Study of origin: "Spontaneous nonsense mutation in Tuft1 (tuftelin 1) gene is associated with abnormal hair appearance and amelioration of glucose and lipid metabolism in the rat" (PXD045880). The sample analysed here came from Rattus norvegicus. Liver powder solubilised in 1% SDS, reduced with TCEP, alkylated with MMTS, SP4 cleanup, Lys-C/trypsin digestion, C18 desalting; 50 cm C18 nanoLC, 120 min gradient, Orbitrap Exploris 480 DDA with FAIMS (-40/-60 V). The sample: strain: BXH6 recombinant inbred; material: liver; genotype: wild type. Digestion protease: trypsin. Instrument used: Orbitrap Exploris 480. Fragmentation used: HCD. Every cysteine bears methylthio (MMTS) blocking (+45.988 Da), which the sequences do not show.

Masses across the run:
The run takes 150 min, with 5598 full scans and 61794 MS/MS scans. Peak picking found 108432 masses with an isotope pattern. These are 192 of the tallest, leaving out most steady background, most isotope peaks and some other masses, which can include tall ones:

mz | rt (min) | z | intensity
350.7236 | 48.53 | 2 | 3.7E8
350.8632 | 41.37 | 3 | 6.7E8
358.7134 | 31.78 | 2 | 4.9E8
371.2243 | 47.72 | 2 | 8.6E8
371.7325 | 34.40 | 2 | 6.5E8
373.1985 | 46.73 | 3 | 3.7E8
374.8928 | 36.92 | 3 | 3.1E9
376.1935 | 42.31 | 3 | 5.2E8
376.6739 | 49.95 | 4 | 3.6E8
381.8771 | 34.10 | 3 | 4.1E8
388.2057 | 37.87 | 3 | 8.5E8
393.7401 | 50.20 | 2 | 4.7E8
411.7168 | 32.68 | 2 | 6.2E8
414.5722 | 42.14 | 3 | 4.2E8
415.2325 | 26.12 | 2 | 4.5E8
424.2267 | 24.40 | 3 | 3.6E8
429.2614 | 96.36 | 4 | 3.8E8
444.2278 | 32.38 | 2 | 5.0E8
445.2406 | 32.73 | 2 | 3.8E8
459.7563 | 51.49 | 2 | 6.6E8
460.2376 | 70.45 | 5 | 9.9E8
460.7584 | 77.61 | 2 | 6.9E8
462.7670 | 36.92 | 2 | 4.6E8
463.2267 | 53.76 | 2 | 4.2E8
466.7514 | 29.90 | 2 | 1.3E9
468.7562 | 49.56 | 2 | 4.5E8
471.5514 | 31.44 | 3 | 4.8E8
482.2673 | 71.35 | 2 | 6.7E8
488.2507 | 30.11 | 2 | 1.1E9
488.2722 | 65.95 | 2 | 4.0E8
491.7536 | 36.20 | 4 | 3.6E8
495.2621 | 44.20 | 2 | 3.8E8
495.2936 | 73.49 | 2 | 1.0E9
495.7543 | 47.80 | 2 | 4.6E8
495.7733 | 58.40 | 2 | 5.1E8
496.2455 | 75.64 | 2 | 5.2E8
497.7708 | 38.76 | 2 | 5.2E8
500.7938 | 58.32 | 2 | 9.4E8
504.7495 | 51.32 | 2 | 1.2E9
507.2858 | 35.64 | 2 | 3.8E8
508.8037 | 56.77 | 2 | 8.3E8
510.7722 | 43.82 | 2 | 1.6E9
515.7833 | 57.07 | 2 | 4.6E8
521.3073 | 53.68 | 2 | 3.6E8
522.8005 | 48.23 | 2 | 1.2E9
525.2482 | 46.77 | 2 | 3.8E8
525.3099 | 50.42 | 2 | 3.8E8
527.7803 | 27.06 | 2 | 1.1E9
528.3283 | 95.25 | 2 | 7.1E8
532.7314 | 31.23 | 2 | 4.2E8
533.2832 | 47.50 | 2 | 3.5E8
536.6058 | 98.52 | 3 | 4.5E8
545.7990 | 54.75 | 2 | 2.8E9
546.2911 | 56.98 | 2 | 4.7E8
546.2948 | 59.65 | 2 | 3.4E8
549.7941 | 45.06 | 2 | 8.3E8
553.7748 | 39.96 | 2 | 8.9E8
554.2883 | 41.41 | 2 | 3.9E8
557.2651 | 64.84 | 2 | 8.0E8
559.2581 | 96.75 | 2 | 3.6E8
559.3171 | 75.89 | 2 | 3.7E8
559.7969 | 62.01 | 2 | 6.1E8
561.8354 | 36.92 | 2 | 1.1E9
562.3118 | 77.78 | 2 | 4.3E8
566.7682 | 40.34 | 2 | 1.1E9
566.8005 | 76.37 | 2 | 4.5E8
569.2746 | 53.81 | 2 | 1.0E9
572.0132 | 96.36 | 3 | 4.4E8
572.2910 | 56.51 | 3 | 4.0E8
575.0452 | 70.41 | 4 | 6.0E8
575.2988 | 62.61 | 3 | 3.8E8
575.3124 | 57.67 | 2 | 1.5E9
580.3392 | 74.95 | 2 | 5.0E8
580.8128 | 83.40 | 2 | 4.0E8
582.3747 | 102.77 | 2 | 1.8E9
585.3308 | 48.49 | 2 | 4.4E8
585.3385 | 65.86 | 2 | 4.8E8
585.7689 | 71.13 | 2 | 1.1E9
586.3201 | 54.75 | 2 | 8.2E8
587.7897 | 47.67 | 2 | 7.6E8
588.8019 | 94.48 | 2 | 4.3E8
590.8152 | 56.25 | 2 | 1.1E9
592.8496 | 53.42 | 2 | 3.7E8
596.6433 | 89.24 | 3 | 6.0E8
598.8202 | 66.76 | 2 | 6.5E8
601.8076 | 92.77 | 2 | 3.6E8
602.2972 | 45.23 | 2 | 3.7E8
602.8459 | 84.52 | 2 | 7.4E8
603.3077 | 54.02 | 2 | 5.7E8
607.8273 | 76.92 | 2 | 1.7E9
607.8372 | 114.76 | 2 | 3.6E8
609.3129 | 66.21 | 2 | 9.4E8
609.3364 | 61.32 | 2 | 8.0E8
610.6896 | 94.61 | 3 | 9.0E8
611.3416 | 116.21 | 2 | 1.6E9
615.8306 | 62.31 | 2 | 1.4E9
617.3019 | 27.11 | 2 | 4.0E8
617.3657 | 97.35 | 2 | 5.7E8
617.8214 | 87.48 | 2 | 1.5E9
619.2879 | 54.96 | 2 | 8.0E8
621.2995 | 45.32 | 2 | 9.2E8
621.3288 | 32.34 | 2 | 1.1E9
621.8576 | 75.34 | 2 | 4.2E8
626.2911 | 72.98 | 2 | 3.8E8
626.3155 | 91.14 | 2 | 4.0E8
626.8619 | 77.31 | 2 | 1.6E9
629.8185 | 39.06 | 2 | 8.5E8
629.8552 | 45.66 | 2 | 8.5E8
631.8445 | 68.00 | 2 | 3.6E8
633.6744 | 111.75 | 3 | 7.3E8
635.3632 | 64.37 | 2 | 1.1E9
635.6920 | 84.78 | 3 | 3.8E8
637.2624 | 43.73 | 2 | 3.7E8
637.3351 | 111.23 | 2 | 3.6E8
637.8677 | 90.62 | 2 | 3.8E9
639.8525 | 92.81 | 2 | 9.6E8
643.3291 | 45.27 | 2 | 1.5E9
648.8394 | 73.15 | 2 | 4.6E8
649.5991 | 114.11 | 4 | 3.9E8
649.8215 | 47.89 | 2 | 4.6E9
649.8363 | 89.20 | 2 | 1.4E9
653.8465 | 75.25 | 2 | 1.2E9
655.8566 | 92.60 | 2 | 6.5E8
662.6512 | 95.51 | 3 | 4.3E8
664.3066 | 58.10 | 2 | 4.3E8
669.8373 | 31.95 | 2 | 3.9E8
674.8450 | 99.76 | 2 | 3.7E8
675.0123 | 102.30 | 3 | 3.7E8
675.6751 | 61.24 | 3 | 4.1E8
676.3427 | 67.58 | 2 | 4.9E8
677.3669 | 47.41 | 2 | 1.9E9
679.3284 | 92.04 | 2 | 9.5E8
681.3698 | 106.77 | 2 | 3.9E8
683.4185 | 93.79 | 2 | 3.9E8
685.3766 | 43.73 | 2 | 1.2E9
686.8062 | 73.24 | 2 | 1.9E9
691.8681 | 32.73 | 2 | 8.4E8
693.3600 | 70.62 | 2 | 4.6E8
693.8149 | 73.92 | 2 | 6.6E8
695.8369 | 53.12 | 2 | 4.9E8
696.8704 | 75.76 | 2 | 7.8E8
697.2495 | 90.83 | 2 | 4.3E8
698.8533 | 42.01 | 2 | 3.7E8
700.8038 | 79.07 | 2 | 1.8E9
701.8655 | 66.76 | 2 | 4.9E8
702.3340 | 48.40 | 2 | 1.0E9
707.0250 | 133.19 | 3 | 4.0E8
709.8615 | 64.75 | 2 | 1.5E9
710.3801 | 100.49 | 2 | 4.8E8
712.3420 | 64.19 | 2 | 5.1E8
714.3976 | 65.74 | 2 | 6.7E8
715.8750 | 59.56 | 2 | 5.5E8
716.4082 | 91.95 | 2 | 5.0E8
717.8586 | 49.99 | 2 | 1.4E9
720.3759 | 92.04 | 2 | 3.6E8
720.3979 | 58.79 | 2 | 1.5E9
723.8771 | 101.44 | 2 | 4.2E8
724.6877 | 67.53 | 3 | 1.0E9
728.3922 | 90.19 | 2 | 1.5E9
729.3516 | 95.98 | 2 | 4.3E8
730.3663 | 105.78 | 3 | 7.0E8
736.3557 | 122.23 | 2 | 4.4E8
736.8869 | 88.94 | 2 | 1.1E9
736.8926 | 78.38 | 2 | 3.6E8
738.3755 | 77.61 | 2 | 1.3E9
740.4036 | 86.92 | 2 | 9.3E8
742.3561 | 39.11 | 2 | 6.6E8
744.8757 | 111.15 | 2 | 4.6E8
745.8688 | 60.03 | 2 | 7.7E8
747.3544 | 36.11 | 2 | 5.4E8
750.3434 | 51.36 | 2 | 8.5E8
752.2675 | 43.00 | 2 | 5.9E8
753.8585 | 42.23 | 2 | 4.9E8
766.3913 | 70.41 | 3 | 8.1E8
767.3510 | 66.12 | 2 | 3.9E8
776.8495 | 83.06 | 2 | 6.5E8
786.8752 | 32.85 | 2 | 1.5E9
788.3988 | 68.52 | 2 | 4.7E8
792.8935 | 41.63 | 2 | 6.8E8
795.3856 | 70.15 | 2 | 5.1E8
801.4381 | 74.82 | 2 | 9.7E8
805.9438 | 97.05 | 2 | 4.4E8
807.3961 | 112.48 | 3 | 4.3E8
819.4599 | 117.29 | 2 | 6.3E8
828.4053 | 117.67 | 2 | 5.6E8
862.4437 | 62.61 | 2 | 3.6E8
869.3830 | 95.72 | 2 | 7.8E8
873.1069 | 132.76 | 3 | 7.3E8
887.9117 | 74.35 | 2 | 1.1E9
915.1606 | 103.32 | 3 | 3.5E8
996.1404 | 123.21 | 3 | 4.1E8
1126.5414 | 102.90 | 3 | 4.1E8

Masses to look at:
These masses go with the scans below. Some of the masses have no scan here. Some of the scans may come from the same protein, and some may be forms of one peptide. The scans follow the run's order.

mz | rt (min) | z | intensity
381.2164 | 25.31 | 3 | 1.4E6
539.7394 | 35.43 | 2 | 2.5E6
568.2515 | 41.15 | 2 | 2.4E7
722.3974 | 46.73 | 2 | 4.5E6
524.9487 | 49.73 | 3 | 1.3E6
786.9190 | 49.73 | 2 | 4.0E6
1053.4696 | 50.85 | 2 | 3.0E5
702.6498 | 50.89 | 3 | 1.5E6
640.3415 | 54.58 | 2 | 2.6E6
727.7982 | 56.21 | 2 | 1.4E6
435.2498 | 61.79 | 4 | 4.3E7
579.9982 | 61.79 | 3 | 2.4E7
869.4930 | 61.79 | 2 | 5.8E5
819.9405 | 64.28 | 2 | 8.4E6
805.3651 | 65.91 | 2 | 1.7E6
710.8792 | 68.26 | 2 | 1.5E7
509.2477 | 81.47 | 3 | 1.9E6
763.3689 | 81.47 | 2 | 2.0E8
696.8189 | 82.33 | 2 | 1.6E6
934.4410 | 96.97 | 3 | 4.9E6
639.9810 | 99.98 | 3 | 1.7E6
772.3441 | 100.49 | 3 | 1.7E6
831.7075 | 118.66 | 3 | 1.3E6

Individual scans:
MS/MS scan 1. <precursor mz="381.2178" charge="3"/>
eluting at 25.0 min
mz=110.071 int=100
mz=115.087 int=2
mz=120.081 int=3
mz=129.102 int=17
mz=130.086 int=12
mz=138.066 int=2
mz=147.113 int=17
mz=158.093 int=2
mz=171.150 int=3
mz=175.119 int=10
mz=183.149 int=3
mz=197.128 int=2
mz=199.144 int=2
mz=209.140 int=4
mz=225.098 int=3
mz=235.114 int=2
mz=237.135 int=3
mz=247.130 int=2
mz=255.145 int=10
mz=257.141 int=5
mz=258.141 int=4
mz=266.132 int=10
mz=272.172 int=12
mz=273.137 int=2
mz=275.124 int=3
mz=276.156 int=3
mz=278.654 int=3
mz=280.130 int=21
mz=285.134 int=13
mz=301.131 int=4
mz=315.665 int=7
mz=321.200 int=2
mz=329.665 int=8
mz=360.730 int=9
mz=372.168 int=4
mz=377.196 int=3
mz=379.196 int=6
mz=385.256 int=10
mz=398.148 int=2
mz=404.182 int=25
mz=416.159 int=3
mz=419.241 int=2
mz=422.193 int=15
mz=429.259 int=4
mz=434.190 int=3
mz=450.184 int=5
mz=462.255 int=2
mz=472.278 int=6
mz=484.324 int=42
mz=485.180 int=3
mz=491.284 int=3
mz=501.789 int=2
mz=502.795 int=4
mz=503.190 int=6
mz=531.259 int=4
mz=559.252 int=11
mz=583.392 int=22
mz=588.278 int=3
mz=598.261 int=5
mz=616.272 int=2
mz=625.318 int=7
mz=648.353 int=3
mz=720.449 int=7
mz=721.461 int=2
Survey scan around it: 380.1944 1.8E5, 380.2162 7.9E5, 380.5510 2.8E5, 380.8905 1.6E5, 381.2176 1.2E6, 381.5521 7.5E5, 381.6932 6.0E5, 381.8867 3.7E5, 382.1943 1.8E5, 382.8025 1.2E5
Interpretation: HFHHVVIPR (99%)
Peak labels: 110.071 immonium H | 120.081 immonium F | 158.093 y1-NH3 | 171.150 VV-CO internal | 175.119 y1 | 199.144 VV internal | 209.140 HV-CO internal | 237.135 HV internal | 247.130 HH-CO internal | 255.145 y2-NH3 | 257.141 a2 | 272.172 y2 | 275.124 HH internal | 280.130 b4++ | 285.134 b2 | 329.665 b5++ | 360.730 y6++ | 379.196 b6++ | 385.256 y3 | 404.182 b3-H2O | 422.193 b3 | 429.259 y7++ | 484.324 y4 | 502.795 y8++ | 531.259 a4 | 559.252 b4 | 583.392 y5 | 720.449 y6

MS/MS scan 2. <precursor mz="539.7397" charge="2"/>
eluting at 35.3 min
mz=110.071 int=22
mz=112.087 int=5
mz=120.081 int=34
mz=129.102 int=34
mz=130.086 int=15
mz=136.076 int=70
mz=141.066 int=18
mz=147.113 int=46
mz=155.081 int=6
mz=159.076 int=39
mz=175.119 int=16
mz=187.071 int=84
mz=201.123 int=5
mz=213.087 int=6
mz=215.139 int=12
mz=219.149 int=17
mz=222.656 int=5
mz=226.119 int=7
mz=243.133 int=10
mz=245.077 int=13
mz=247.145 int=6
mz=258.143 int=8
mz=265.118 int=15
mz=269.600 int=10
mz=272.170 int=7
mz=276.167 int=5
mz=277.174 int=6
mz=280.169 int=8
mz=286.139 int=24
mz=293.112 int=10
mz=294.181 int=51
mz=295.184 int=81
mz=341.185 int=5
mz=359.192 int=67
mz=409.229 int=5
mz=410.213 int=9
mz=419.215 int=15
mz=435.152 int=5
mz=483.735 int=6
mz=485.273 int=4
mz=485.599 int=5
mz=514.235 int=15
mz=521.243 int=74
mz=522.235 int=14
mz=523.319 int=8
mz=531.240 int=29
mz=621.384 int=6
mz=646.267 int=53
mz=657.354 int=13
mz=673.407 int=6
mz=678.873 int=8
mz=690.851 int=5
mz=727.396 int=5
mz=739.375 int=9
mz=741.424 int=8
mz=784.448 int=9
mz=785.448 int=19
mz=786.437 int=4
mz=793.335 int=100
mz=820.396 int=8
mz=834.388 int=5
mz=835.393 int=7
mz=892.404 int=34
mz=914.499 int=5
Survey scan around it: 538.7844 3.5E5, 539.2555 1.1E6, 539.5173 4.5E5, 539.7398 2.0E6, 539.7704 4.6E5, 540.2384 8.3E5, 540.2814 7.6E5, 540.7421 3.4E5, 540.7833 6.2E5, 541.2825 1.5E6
Interpretation: GEVFDGDPDK (99%)
Peak labels: 120.081 immonium F | 129.102 y1-H2O | 130.086 y1-NH3 | 147.113 y1 | 159.076 a2 | 187.071 b2 | 213.087 DP internal | 219.149 VF-CO internal | 247.145 VF internal | 258.143 a3 | 286.139 b3 | 341.185 y3-H2O | 359.192 y3 | 435.152 FDGD internal | 531.240 y5 | 646.267 y6 | 793.335 y7 | 892.404 y8

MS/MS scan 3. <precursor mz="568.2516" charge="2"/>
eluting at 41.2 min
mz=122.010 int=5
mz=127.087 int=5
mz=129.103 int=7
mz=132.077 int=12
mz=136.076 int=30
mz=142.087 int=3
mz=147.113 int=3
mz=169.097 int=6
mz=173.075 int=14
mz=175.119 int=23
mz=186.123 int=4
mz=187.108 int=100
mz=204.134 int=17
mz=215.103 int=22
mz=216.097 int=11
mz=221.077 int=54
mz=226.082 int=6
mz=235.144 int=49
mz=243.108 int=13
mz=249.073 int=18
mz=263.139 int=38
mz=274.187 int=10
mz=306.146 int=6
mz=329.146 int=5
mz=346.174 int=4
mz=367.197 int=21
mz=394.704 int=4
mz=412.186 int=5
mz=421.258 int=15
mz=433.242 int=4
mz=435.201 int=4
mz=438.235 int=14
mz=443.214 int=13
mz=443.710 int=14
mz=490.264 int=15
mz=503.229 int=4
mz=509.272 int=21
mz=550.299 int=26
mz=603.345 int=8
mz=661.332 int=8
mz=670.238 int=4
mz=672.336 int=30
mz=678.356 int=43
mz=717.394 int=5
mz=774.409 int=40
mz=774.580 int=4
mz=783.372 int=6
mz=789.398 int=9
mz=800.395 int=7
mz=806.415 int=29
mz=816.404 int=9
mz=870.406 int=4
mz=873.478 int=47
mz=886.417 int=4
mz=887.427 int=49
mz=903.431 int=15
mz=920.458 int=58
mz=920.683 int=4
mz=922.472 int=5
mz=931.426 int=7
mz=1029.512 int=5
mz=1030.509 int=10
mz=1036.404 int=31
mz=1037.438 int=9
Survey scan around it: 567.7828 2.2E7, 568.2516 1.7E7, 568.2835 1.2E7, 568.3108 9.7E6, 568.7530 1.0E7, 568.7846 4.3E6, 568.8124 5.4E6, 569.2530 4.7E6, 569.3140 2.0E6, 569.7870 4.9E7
Interpretation: VCSQYAAYGK (99%)
Peak labels: 129.103 y1-H2O | 136.076 immonium Y | 147.113 y1 | 186.123 y2-H2O | 187.108 y2-NH3 | 204.134 y2 | 221.077 a2 | 249.073 b2 | 306.146 YAA internal | 367.197 y3 | 438.235 y4 | 509.272 y5 | 672.336 y6 | 783.372 y7-NH3 | 800.395 y7 | 870.406 y8-NH3 | 887.427 y8
Probable second peptide in the scan: DVNQQEFVR, 2+, precursor 567.78. Ions: 175.119 y1 | 215.103 b2 | 274.187 y2 | 329.146 b3 | 421.258 y3 | 550.299 y4 | 678.356 y5 | 806.415 y6 | 920.458 y7

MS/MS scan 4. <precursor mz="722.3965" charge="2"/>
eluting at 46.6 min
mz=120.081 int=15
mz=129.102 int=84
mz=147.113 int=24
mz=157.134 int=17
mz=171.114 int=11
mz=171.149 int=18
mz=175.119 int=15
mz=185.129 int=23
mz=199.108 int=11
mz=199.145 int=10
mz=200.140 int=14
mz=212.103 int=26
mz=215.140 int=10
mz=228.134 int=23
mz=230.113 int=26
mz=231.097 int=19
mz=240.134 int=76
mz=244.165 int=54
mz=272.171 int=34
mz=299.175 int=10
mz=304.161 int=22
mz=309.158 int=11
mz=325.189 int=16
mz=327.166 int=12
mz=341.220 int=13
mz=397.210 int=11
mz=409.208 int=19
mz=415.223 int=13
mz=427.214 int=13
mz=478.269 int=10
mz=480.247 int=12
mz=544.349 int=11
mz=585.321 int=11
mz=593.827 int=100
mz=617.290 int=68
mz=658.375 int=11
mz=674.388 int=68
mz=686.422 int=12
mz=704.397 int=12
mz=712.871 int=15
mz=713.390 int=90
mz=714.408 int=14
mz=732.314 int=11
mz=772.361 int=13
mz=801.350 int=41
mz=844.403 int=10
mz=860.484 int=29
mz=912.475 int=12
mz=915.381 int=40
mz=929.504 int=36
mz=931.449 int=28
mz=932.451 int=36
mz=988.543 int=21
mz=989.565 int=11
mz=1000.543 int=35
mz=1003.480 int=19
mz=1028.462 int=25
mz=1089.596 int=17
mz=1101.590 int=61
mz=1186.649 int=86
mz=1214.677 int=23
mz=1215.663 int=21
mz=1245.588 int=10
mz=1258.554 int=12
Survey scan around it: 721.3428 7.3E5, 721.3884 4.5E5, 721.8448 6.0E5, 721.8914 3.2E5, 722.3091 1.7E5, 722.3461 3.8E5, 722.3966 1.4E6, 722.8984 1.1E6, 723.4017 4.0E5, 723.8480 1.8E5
Interpretation: EKPTQSVPVSFPK (99%)
Peak labels: 120.081 immonium F | 129.102 y1-H2O | 147.113 y1 | 240.134 b2-H2O | 244.165 y2 | 327.166 b6-H2O++ | 478.269 y4 | 593.827 y11++ | 674.388 y6 | 713.390 p-H2O++ | 860.484 y8 | 988.543 y9 | 1089.596 y10 | 1186.649 y11

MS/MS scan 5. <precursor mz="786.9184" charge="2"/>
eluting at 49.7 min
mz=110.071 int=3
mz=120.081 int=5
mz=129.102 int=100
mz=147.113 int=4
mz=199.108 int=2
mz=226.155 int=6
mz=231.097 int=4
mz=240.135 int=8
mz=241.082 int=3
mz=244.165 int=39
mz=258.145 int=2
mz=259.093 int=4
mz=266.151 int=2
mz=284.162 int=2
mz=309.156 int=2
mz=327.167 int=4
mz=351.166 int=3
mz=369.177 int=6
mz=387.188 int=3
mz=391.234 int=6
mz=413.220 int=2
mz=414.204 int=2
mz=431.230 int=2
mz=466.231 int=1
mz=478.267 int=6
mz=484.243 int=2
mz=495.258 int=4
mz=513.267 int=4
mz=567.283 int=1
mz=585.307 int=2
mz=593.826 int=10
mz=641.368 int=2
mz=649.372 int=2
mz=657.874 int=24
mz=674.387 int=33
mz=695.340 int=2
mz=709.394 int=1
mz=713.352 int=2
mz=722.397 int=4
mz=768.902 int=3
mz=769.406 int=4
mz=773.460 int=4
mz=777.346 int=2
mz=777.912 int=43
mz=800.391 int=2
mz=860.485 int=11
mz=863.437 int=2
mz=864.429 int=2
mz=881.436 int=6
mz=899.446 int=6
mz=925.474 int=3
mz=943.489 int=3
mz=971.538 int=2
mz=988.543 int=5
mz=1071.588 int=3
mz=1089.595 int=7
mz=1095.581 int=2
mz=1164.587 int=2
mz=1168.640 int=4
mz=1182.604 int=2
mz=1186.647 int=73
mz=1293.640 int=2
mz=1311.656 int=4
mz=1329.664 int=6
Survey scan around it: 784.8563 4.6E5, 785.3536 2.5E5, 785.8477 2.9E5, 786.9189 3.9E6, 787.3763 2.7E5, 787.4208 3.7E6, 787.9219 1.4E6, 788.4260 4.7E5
Compared with scan 4, the neutral mass is about 129.04 Da heavier. Shared peaks include that scan's y2, y4, y6, y8, y9, y10, y11 and y11++.
Interpretation: EEKPTQSVPVSFPK (99%)
Peak labels: 120.081 immonium F | 129.102 y1-H2O | 147.113 y1 | 199.108 PT internal | 226.155 y2-H2O | 231.097 a2 | 240.135 EK-H2O internal | 241.082 b2-H2O | 244.165 y2 | 258.145 EK internal | 259.093 b2 | 266.151 SVP-H2O internal | 284.162 SVP internal | 309.156 PTQ-H2O internal | 327.167 PTQ internal | 369.177 b3-H2O | 387.188 b3 | 391.234 y3 | 431.230 PVSF internal | 466.231 b4-H2O | 478.267 y4 | 484.243 b4 | 513.267 PTQSV internal | 567.283 b5-H2O | 585.307 y11-NH3++ | 593.826 y11++ | 657.874 y12++ | 674.387 y6 | 695.340 b6-H2O | 713.352 b6 | 722.397 y13++ | 773.460 y7 | 777.912 p-H2O++ | 860.485 y8 | 881.436 b8-H2O | 899.446 b8 | 988.543 y9 | 1071.588 y10-H2O | 1089.595 y10 | 1095.581 b10 | 1164.587 b11-H2O | 1168.640 y11-H2O | 1182.604 b11 | 1186.647 y11 | 1311.656 b12-H2O | 1329.664 b12

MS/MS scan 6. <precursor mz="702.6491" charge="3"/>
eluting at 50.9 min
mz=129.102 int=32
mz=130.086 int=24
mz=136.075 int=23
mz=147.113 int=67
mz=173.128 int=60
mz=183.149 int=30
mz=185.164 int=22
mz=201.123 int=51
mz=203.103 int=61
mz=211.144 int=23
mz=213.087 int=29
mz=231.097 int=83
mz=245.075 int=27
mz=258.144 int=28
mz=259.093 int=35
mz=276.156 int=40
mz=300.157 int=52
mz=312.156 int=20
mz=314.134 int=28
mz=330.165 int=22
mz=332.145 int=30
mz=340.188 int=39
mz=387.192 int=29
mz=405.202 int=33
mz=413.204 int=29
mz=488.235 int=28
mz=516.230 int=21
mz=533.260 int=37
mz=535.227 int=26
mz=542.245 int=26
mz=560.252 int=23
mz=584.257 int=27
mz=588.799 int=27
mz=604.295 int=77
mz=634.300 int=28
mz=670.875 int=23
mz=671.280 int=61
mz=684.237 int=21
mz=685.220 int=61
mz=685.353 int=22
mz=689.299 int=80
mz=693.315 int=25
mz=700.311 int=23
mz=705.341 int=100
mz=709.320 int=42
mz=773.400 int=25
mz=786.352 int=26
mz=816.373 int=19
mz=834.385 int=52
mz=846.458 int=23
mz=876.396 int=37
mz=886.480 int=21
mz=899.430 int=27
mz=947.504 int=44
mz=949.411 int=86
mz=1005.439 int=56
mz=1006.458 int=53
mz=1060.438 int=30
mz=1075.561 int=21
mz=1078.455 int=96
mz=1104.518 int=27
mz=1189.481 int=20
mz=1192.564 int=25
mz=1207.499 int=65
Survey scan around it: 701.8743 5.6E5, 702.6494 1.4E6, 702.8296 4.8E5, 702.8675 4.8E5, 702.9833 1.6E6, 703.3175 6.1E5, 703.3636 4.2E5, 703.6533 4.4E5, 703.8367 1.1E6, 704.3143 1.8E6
Interpretation: TETVEEPLEEDETAQEEK (99%)
Peak labels: 129.102 y1-H2O | 130.086 y1-NH3 | 147.113 y1 | 173.128 TV-CO internal | 183.149 PL-CO internal | 201.123 TV internal | 203.103 y3++ | 211.144 PL internal | 213.087 b2-H2O | 231.097 b2 | 245.075 ED internal | 258.144 y2-H2O | 259.093 EE internal | 276.156 y2 | 314.134 b3-H2O | 332.145 b3 | 340.188 EPL internal | 405.202 y3 | 413.204 b4-H2O | 516.230 y4-NH3 | 533.260 y4 | 542.245 b5-H2O | 560.252 b5 | 584.257 PLEED internal | 604.295 y5 | 689.299 b6 | 700.311 y12-H2O++ | 705.341 y6 | 709.320 y12++ | 786.352 b7 | 816.373 y7-H2O | 834.385 y7 | 899.430 b8 | 949.411 y8 | 1060.438 y9-H2O | 1078.455 y9 | 1189.481 y10-H2O | 1207.499 y10
Probable second peptide in the scan: ETVQTTEDQILK, 2+, precursor 702.87. Ions: 330.165 b3 | 846.458 y7 | 947.504 y8 | 1075.561 y9

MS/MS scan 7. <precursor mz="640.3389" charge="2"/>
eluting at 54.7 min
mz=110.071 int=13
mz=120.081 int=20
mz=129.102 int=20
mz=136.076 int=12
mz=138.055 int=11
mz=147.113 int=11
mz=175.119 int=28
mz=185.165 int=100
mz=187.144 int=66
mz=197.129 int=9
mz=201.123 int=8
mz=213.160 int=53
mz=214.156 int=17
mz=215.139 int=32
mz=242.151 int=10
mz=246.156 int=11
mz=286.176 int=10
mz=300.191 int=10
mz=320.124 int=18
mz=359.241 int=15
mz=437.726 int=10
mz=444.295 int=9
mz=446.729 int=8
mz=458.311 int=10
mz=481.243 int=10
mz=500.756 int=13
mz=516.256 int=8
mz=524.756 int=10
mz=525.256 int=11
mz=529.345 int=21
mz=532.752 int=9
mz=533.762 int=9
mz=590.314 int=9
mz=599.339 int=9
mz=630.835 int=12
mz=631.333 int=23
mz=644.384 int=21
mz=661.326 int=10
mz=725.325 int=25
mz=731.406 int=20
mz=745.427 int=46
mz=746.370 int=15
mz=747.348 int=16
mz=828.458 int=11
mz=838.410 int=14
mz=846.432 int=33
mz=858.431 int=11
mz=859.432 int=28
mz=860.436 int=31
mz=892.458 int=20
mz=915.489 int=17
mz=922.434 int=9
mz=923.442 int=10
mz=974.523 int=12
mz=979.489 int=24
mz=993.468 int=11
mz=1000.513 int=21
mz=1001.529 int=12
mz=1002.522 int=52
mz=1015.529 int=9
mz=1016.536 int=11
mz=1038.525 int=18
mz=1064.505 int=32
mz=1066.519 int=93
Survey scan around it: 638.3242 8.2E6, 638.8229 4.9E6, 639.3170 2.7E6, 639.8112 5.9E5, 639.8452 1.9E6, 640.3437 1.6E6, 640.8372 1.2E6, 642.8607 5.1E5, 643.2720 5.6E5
Interpretation: VLSSM[+15.9949]TDAVLAR selected as M+1 (90%)
Peak labels: 175.119 y1 | 185.165 a2 | 201.123 LS internal | 213.160 b2 | 246.156 y2 | 300.191 b3 | 359.241 y3 | 437.726 y8-H2O++ | 446.729 y8++ | 458.311 y4 | 481.243 y9-H2O++ | 524.756 y10-H2O++ | 525.256 y10-NH3++ | 529.345 y5 | 533.762 y10++ | 630.835 p-H2O++ | 631.333 p-NH3++ | 745.427 y7 | 828.458 y8-CH4SO | 892.458 y8 | 915.489 y9-CH4SO | 979.489 y9 | 1002.522 y10-CH4SO | 1066.519 y10

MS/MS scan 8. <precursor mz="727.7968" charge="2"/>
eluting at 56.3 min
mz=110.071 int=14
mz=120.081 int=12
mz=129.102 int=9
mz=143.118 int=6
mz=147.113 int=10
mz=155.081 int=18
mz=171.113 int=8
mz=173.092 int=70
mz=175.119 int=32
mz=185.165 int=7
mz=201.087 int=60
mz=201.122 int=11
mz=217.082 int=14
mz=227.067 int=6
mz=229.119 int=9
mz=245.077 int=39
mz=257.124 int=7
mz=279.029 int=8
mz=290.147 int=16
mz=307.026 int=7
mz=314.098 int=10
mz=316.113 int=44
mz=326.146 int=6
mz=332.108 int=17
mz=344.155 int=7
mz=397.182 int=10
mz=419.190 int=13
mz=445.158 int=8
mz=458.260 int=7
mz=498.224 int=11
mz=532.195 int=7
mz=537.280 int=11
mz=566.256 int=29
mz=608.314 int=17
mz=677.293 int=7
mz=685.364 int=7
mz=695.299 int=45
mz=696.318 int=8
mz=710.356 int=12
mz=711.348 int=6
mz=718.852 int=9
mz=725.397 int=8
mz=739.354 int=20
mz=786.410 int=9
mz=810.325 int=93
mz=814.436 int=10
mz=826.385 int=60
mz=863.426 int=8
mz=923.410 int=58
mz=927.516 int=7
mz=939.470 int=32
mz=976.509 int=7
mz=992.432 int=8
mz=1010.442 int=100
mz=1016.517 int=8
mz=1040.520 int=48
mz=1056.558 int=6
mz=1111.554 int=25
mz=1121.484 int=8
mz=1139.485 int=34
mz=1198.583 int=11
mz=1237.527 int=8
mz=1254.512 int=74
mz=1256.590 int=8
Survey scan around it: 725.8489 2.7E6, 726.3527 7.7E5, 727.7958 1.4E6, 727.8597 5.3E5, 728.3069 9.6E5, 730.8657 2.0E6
Interpretation: AEDESLDEFEDR (99%)
Peak labels: 120.081 immonium F | 173.092 a2 | 175.119 y1 | 201.087 b2 | 201.122 SL internal | 217.082 ES internal | 227.067 ED-H2O internal | 229.119 LD internal | 245.077 ED internal | 290.147 y2 | 314.098 DES-H2O internal | 316.113 b3 | 332.108 DES internal | 419.190 y3 | 445.158 b4 | 566.256 y4 | 677.293 y5-H2O | 695.299 y5 | 810.325 y6 | 923.410 y7 | 992.432 y8-H2O | 1010.442 y8 | 1139.485 y9 | 1254.512 y10
Probable second peptide in the scan: AGAGSATLSMAYAGAR, 2+, precursor 727.86. Ions: 257.124 b4 | 344.155 b5 | 537.280 y5 | 608.314 y6 | 739.354 y7 | 826.385 y8 | 939.470 y9 | 1040.520 y10 | 1111.554 y11 | 1198.583 y12

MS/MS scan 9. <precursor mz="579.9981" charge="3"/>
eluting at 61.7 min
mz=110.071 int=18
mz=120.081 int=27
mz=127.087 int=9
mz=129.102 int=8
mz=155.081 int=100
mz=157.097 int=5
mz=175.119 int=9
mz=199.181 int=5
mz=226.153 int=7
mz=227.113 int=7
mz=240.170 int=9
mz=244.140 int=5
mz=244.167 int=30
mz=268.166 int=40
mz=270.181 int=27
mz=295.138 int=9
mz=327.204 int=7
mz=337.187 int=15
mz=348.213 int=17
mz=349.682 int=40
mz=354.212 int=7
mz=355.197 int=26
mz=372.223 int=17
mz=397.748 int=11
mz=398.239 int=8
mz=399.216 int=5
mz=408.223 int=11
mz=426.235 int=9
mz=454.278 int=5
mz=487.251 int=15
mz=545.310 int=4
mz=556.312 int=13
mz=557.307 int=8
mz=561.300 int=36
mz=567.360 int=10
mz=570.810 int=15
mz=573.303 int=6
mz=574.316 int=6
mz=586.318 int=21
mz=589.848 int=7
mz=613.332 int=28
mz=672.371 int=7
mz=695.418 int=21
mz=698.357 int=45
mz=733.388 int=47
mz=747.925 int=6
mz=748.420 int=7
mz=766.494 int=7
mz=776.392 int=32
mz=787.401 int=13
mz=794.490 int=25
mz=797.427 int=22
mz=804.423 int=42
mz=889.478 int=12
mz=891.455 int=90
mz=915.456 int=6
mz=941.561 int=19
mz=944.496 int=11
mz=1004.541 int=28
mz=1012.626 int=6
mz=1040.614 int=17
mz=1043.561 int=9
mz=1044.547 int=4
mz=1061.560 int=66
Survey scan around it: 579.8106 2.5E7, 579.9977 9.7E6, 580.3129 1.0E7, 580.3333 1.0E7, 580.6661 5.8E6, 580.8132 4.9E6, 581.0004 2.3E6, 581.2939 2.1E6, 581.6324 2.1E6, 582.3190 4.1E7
Interpretation: SRPILQVFVHGESLR (99%)
Peak labels: 110.071 immonium H | 120.081 immonium F | 175.119 y1 | 227.113 b2-NH3 | 244.140 b2 | 348.213 b6++ | 349.682 y6++ | 397.748 b7++ | 399.216 y7++ | 454.278 b4 | 487.251 y4-NH3 | 561.300 y5 | 567.360 b5 | 574.316 p-NH3+++ | 586.318 y10++ | 695.418 b6 | 698.357 y6 | 747.925 y13++ | 766.494 a7 | 794.490 b7 | 797.427 y7 | 941.561 b8 | 944.496 y8 | 1012.626 a9 | 1040.614 b9 | 1043.561 y9

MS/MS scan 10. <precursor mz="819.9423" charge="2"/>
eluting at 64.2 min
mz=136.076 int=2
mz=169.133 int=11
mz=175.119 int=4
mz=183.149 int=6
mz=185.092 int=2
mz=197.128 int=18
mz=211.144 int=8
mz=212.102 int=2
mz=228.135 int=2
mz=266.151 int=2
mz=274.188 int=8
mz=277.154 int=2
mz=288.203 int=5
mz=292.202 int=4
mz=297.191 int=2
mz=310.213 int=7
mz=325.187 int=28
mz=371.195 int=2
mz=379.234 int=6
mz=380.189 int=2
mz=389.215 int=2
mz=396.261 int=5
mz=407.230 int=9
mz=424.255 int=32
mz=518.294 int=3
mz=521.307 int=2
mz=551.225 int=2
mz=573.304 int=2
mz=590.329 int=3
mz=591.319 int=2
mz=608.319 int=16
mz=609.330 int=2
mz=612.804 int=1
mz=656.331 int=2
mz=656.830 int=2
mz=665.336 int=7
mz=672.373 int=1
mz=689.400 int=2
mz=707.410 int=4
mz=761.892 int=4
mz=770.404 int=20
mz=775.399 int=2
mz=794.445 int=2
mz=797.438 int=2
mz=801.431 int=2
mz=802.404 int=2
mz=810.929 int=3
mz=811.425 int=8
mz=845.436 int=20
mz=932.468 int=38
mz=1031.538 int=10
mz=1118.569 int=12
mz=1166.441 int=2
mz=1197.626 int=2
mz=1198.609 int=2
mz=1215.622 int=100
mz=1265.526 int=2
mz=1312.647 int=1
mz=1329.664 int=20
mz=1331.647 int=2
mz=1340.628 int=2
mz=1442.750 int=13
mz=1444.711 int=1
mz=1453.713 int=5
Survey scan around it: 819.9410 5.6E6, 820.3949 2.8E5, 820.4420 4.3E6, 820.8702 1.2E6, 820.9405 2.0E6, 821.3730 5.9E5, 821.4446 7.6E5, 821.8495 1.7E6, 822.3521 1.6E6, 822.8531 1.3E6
Interpretation: VPLNPSVSPTETELR (99%)
Peak labels: 169.133 a2 | 175.119 y1 | 183.149 PL-CO internal | 185.092 PS internal | 197.128 b2 | 211.144 PL internal | 212.102 NP internal | 228.135 LN internal | 288.203 y2 | 292.202 b3-H2O | 310.213 b3 | 325.187 PLN internal | 371.195 PSVS internal | 396.261 a4 | 407.230 b4-NH3 | 424.255 b4 | 518.294 y4 | 521.307 b5 | 590.329 b6-H2O | 591.319 b6-NH3 | 608.319 y11++ | 656.331 y12-H2O++ | 656.830 y12-H2O++ M+1 | 665.336 y12++ | 689.400 b7-H2O | 707.410 b7 | 761.892 y14-NH3++ | 770.404 y14++ | 794.445 b8 | 810.929 p-H2O++ | 811.425 p-NH3++ | 845.436 y7 | 932.468 y8 | 1031.538 y9 | 1118.569 y10 | 1215.622 y11 | 1312.647 y12-NH3 | 1329.664 y12 | 1442.750 y13

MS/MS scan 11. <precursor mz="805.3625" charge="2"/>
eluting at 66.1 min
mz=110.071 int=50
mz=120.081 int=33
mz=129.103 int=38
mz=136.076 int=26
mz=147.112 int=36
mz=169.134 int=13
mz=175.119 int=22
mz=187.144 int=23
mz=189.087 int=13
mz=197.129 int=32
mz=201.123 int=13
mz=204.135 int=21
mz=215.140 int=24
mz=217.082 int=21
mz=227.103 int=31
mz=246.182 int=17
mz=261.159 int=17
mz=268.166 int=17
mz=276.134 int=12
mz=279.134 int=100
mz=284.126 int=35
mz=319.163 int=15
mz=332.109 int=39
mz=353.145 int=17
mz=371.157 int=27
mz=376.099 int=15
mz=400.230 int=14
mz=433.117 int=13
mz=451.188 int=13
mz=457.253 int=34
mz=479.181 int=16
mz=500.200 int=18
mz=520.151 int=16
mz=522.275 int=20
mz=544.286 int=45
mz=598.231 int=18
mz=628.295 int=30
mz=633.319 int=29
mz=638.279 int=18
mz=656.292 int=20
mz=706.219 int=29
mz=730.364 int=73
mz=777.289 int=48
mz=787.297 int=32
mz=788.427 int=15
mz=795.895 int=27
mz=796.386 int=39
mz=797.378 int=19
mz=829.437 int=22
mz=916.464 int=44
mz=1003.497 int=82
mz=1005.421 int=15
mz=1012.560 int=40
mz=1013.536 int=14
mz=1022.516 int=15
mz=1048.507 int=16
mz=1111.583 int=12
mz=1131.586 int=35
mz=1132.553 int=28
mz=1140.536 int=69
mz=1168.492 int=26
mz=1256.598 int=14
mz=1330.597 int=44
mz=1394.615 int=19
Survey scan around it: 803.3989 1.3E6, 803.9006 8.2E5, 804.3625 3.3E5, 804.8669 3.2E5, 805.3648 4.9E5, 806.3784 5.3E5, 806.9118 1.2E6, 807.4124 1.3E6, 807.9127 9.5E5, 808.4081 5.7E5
Interpretation: SEDFQSSVWSGPAGR (90%)
Peak labels: 120.081 immonium F | 175.119 y1 | 189.087 a2 | 217.082 b2 | 332.109 b3 | 400.230 y4 | 457.253 y5 | 479.181 b4 | 544.286 y6 | 730.364 y7 | 829.437 y8 | 916.464 y9 | 1003.497 y10

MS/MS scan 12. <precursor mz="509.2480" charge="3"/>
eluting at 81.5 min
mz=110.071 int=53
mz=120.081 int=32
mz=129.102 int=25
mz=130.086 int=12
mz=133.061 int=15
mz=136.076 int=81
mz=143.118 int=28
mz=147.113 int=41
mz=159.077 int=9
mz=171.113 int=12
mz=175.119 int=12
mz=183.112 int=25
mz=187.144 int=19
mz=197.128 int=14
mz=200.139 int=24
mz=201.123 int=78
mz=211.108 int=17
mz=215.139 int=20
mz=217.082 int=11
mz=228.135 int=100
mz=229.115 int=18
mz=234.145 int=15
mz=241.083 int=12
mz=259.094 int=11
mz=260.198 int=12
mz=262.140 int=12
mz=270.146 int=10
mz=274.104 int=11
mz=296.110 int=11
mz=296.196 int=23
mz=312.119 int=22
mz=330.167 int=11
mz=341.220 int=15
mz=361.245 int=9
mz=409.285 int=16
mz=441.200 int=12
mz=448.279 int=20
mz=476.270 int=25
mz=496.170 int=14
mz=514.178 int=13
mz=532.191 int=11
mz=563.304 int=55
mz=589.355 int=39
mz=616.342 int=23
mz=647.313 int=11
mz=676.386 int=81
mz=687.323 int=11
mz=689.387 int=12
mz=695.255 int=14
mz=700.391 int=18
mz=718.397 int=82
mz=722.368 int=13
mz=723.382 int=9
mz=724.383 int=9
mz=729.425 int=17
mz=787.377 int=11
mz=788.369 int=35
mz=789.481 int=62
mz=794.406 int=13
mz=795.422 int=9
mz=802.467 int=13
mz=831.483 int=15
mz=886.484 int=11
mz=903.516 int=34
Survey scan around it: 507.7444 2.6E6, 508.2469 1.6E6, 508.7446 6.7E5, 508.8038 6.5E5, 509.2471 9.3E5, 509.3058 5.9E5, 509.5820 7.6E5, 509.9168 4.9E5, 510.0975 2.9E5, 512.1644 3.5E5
Interpretation: EEASDYLELDTIK (99%)
Peak labels: 129.102 y1-H2O | 130.086 y1-NH3 | 136.076 immonium Y | 147.113 y1 | 241.083 b2-H2O | 259.094 b2 | 260.198 y2 | 274.104 ASD internal | 312.119 b3-H2O | 330.167 LDT internal | 361.245 y3 | 476.270 y4 | 514.178 b5-H2O | 532.191 b5 | 589.355 y5 | 695.255 b6 | 700.391 y6-H2O | 718.397 y6 | 831.483 y7

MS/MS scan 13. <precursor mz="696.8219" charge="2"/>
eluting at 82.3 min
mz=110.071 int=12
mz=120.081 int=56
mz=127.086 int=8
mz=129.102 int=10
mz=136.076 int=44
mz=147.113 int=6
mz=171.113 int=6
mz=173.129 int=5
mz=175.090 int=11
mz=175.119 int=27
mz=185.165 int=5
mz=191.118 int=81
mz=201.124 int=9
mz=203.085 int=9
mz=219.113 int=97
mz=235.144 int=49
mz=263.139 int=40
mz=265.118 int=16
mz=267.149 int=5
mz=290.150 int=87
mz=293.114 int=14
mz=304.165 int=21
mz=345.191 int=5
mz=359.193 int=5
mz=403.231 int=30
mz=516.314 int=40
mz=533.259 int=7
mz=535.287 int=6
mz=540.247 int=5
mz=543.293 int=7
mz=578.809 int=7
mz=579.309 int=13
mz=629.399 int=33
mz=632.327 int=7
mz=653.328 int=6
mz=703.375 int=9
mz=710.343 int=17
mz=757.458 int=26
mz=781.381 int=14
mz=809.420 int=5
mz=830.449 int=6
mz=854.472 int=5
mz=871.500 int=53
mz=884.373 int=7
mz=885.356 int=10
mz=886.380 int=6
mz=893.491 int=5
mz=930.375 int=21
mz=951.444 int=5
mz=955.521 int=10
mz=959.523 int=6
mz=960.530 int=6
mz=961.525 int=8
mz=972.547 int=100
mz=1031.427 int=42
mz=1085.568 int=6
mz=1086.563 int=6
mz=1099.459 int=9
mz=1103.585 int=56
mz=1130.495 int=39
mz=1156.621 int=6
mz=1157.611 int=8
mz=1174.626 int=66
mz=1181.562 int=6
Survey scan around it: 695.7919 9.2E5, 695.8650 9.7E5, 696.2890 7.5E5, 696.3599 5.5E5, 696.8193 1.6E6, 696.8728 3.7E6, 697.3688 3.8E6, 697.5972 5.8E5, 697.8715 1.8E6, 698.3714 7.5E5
Interpretation: YVVTCAGLYSDR (99%)
Peak labels: 136.076 immonium Y | 175.119 y1 | 235.144 a2 | 263.139 b2 | 290.150 y2 | 540.247 y4 | 653.328 y5 | 710.343 y6 | 781.381 y7 | 930.375 y8 | 1031.427 y9 | 1130.495 y10

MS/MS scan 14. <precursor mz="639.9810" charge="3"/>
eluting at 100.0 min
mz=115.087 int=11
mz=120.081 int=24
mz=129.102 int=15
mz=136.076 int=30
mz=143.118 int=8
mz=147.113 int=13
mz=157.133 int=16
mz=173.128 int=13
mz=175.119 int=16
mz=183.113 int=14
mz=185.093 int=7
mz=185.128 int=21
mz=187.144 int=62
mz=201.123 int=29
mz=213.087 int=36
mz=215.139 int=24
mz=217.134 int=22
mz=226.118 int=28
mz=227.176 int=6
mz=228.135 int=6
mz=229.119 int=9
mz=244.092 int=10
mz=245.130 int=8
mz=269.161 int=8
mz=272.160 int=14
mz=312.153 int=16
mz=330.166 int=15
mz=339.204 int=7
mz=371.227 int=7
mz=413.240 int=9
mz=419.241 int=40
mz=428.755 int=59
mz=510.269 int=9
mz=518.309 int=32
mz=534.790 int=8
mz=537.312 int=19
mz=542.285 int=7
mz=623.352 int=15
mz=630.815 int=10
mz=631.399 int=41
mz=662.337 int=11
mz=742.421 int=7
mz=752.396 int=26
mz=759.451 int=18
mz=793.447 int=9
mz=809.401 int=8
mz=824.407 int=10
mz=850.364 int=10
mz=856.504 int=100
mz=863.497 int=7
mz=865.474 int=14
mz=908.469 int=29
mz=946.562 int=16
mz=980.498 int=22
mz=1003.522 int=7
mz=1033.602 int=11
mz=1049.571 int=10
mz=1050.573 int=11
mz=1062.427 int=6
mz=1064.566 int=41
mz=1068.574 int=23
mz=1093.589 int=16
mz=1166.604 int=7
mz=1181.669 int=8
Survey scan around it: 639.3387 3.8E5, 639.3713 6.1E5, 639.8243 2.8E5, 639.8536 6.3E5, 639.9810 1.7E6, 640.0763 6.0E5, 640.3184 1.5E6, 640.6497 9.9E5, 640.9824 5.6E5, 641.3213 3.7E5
Interpretation: ISELSGCNPDPQIVPFR (99%)
Peak labels: 120.081 immonium F | 173.128 a2 | 175.119 y1 | 183.113 b2-H2O | 185.093 PD-CO internal | 201.123 b2 | 213.087 PD internal | 217.134 PF-CO internal | 226.118 PQ internal | 245.130 PF internal | 312.153 b3-H2O | 330.166 b3 | 339.204 PQI internal | 419.241 y3 | 428.755 y7++ | 518.309 y4 | 631.399 y5 | 742.421 y6-NH3 | 759.451 y6 | 856.504 y7 | 1050.573 y9-H2O | 1062.427 b10

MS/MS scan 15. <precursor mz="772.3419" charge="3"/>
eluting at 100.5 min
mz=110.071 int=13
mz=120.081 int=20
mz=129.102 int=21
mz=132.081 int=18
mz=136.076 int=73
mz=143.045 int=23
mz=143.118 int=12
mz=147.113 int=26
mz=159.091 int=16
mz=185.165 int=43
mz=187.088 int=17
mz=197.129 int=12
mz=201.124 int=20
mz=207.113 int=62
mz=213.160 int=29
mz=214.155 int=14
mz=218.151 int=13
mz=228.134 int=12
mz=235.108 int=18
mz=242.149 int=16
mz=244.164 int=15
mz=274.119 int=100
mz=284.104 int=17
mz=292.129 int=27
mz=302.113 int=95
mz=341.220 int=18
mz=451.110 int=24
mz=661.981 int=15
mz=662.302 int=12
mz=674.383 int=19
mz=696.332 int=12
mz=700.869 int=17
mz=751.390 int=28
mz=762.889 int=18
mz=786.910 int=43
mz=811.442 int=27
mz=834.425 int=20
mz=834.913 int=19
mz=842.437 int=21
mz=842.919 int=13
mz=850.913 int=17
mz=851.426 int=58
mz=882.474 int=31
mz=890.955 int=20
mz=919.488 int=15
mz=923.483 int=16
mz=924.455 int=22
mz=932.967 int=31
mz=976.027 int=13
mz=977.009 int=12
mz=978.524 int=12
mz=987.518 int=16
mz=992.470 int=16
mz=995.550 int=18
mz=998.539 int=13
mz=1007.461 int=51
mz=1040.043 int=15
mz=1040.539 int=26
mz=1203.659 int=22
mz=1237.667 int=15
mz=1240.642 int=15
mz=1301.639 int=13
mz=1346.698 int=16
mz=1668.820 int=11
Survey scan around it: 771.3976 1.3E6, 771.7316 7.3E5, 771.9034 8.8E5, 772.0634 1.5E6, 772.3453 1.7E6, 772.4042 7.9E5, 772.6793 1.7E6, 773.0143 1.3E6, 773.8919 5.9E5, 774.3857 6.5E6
Interpretation: DWCYEATYNQLAHSIQQAK (90%)
Peak labels: 110.071 immonium H | 129.102 y1-H2O | 136.076 immonium Y | 147.113 y1 | 159.091 immonium W | 201.124 y2-NH3 | 214.155 QL-CO internal | 218.151 y2 | 242.149 QL internal | 274.119 a2 | 284.104 b2-H2O | 302.113 b2 | 451.110 b3 | 674.383 y6 | 700.869 y12++ | 751.390 y13++ | 786.910 y14++ | 811.442 y7 | 842.919 y15-NH3++ | 851.426 y15++ | 882.474 y8 | 924.455 y16-NH3++ | 932.967 y16++ | 1007.461 y17++ | 1237.667 y11

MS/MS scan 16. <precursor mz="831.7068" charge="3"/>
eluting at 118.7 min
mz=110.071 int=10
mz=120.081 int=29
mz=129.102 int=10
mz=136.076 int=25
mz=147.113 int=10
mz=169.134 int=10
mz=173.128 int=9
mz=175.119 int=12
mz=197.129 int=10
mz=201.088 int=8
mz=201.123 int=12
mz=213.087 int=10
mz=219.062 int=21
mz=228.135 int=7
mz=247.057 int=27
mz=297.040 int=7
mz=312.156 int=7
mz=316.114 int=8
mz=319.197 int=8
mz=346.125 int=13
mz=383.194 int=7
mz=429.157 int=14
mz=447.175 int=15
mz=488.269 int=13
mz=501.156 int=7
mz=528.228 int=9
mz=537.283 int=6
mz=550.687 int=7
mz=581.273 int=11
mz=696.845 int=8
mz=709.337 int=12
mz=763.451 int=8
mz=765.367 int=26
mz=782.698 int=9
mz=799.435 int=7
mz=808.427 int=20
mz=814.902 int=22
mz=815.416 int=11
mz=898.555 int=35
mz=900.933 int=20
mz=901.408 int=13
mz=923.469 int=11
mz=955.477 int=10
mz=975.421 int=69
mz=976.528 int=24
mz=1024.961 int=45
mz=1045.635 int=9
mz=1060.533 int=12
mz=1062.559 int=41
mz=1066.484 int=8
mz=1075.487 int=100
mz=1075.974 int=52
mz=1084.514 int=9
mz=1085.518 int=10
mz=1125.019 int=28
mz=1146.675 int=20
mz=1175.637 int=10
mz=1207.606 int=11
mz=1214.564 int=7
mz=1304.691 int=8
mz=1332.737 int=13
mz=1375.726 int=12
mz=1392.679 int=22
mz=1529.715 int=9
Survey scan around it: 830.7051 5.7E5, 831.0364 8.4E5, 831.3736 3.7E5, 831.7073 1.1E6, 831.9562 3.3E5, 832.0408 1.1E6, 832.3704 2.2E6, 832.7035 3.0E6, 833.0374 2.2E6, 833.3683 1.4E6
Interpretation: CM[+15.9949]TLSGCQSVAEISPDLIQFSR (90%)
Peak labels: 120.081 immonium F | 175.119 y1 | 297.040 b2 | 488.269 y8++ | 537.283 y4 | 763.451 y6 | 1062.559 y9 | 1175.637 y10 | 1304.691 y11 | 1375.726 y12
Probable second peptide in the scan: CPVTVCGDVHGQFHDLMELFR, 3+, precursor 832.37. Ions: 247.057 b2 | 346.125 b3 | 447.175 b4 | 923.469 y7 | 1060.533 y8 | 1392.679 y11

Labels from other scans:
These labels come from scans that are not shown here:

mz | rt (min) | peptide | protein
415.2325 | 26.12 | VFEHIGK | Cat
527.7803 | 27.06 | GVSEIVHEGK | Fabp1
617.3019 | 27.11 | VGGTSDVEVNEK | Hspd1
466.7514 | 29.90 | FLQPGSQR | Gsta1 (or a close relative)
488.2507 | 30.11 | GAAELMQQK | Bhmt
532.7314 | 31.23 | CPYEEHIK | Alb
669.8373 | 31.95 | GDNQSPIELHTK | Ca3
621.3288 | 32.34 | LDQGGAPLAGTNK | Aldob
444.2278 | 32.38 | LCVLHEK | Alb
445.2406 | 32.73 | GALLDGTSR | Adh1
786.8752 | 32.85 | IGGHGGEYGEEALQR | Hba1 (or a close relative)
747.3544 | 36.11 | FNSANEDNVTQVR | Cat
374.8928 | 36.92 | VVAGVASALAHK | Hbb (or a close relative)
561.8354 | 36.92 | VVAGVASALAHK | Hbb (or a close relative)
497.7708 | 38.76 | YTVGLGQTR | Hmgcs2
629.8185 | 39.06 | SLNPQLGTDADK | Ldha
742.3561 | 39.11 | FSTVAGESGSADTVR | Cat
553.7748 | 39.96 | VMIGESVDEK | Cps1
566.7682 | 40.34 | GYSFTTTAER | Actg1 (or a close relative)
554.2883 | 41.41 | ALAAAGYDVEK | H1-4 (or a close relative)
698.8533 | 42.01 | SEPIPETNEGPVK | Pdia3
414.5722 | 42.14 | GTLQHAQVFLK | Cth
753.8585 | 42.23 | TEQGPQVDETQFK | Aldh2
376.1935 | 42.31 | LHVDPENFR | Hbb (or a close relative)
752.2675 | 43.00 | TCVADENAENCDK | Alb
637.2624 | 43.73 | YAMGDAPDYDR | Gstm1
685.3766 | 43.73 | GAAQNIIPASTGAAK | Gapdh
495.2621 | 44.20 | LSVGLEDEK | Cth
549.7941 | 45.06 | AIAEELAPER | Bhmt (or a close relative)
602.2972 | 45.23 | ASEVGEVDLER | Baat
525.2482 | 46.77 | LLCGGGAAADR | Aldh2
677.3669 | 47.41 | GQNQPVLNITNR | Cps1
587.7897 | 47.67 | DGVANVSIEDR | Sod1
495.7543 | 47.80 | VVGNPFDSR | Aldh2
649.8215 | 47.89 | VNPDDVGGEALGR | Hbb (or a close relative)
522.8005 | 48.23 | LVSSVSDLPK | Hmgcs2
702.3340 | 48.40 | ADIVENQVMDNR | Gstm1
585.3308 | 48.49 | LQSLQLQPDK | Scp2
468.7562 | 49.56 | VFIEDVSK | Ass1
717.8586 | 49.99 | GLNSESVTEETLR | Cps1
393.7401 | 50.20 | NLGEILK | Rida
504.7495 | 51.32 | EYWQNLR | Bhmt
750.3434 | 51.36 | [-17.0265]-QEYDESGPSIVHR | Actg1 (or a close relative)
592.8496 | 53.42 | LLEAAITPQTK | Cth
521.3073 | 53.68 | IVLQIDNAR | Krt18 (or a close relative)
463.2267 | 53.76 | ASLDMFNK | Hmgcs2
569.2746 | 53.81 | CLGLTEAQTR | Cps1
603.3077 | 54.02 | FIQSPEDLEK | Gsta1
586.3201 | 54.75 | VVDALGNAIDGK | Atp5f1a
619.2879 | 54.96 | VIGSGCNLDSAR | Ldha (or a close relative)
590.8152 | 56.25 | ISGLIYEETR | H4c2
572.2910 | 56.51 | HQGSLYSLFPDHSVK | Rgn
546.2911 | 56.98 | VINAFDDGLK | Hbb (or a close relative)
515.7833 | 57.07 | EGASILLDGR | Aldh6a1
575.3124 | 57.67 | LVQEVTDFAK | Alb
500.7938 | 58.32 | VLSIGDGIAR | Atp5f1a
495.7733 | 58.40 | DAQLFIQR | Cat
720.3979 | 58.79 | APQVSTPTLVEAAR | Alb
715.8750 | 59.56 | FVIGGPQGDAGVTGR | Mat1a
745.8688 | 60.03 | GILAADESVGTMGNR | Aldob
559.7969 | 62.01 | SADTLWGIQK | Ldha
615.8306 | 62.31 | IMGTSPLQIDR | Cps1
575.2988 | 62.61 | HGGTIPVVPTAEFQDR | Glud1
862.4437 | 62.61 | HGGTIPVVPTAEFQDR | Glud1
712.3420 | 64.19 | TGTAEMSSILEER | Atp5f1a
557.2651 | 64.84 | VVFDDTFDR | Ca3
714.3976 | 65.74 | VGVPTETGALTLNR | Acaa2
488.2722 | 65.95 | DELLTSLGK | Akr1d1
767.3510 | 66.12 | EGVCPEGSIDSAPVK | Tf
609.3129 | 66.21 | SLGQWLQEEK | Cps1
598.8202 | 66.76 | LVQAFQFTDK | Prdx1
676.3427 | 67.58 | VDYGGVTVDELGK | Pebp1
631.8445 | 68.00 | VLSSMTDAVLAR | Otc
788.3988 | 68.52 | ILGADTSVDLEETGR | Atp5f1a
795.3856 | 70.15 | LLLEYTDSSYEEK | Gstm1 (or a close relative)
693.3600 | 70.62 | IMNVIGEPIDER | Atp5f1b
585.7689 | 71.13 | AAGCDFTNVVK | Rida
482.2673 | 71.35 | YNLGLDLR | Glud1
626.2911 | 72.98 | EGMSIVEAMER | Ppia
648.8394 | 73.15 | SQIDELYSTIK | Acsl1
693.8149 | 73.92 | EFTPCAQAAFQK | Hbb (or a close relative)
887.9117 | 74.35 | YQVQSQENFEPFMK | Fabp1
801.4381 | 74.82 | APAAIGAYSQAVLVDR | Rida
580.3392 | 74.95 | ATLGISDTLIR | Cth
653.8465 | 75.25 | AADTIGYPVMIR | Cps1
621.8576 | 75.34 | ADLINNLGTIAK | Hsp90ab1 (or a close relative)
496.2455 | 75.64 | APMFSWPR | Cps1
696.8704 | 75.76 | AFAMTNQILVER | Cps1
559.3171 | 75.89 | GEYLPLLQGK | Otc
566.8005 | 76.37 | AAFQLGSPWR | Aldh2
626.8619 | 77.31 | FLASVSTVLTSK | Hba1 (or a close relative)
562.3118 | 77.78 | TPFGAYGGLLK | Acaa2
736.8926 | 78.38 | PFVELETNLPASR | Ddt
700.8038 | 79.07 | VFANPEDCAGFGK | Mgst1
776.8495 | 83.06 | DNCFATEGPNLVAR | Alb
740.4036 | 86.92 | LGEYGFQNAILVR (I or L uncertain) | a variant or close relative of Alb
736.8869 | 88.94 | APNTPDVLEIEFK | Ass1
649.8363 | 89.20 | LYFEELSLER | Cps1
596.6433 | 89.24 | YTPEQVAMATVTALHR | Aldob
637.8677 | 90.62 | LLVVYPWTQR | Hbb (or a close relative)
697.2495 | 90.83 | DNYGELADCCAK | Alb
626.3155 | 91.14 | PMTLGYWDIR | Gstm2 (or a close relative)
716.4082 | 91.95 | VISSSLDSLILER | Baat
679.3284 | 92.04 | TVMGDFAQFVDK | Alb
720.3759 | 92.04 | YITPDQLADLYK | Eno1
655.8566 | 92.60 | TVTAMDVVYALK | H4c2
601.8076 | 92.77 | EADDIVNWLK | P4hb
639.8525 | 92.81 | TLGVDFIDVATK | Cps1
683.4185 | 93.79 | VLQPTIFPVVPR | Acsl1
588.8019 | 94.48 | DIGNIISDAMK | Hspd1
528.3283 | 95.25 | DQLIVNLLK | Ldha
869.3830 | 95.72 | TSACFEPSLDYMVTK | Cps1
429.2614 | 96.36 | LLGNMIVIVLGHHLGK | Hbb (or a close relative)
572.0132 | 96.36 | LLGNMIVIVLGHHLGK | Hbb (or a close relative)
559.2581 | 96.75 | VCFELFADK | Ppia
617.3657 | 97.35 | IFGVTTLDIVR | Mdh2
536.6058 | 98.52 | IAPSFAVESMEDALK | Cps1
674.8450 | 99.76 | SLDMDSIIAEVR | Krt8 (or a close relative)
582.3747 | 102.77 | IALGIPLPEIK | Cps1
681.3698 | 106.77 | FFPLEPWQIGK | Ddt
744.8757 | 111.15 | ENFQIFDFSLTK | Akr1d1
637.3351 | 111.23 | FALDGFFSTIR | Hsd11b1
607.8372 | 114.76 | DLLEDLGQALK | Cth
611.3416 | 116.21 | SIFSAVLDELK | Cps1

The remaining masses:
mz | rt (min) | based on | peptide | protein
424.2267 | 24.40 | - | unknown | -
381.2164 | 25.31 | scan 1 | HFHHVVIPR | Adck5
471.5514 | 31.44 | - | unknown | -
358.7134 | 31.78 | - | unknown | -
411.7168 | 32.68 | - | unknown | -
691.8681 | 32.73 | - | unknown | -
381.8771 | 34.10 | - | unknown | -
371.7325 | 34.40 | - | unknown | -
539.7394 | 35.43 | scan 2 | GEVFDGDPDK | Timm44
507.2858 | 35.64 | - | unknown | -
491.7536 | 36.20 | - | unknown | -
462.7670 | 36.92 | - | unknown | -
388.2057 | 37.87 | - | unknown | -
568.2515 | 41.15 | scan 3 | VCSQYAAYGK | Gc
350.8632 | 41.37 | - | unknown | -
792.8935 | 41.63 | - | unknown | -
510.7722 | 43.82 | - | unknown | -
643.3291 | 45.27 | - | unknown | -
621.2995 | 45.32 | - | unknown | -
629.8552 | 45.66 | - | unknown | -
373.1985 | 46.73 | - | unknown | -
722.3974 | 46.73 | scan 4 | EKPTQSVPVSFPK | Hao2
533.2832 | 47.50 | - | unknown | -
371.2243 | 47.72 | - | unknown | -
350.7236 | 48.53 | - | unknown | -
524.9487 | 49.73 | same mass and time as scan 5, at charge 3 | EEKPTQSVPVSFPK | Hao2
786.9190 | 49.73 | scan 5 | EEKPTQSVPVSFPK | Hao2
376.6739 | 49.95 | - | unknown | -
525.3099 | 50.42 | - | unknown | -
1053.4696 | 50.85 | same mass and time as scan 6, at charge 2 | TETVEEPLEEDETAQEEK | Hsp90b1
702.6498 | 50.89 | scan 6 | TETVEEPLEEDETAQEEK | Hsp90b1
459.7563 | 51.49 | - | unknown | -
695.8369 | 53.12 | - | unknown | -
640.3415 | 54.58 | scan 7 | VLSSM[+15.9949]TDAVLAR selected as M+1 | Otc
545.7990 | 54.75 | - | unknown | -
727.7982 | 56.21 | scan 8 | AEDESLDEFEDR | Ifit2
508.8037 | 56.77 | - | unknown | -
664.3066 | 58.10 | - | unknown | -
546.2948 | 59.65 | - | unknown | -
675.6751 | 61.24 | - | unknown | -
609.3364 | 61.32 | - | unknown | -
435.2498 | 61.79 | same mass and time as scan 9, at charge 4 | SRPILQVFVHGESLR | Acsl5
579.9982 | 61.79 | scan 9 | SRPILQVFVHGESLR | Acsl5
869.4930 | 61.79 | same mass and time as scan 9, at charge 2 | SRPILQVFVHGESLR | Acsl5
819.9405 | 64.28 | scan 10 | VPLNPSVSPTETELR | Nxpe4
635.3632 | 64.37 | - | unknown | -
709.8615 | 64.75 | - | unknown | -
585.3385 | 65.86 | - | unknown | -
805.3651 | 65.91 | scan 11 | SEDFQSSVWSGPAGR | Efl1
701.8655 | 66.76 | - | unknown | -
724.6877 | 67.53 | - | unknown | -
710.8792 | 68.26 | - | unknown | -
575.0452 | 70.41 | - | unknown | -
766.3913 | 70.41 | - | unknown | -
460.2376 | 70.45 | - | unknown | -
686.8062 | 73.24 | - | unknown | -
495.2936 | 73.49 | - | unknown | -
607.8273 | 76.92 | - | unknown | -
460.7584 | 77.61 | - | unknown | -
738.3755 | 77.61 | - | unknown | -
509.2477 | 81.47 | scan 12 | EEASDYLELDTIK | Hsp90b1
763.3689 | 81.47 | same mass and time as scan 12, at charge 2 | EEASDYLELDTIK | Hsp90b1
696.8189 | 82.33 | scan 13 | YVVTCAGLYSDR | L2hgdh
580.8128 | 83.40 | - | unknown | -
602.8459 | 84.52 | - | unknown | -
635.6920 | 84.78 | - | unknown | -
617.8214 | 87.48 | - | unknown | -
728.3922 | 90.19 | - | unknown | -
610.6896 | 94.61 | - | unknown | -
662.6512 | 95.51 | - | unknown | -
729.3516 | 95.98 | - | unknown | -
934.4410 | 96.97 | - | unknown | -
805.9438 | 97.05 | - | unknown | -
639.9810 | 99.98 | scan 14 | ISELSGCNPDPQIVPFR | L2hgdh
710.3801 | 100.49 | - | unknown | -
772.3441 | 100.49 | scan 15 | DWCYEATYNQLAHSIQQAK | Timm44
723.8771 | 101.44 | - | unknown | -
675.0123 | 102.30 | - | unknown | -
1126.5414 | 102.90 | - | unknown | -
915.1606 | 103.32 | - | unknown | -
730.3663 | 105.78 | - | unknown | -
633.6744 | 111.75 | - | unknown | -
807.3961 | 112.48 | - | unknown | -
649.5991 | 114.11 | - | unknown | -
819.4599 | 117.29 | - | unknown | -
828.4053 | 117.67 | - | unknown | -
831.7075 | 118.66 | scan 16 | CM[+15.9949]TLSGCQSVAEISPDLIQFSR | Hao2
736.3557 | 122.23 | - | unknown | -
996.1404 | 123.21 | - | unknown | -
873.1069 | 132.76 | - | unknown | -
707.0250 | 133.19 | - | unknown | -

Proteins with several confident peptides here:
- Scans 2 and 15: 2 peptides of Mitochondrial import inner membrane translocase subunit TIM44 (Timm44, O35094). These scans cover residues 342-360 and 407-416 of its 453 residues.
- Scans 4, 5 and 16: 3 peptides of 2-Hydroxyacid oxidase 2 (Hao2, Q07523). These scans cover residues 189-202 and 331-352 of its 353 residues.
- Scans 6 and 12: 2 peptides of Endoplasmin (Hsp90b1, Q66HD0). These scans cover residues 253-265 and 286-303 of its 804 residues.
- Scans 13 and 14: 2 peptides of L-2-hydroxyglutarate dehydrogenase, mitochondrial (L2hgdh, D3ZVS2). These scans cover residues 254-282 of its 471 residues.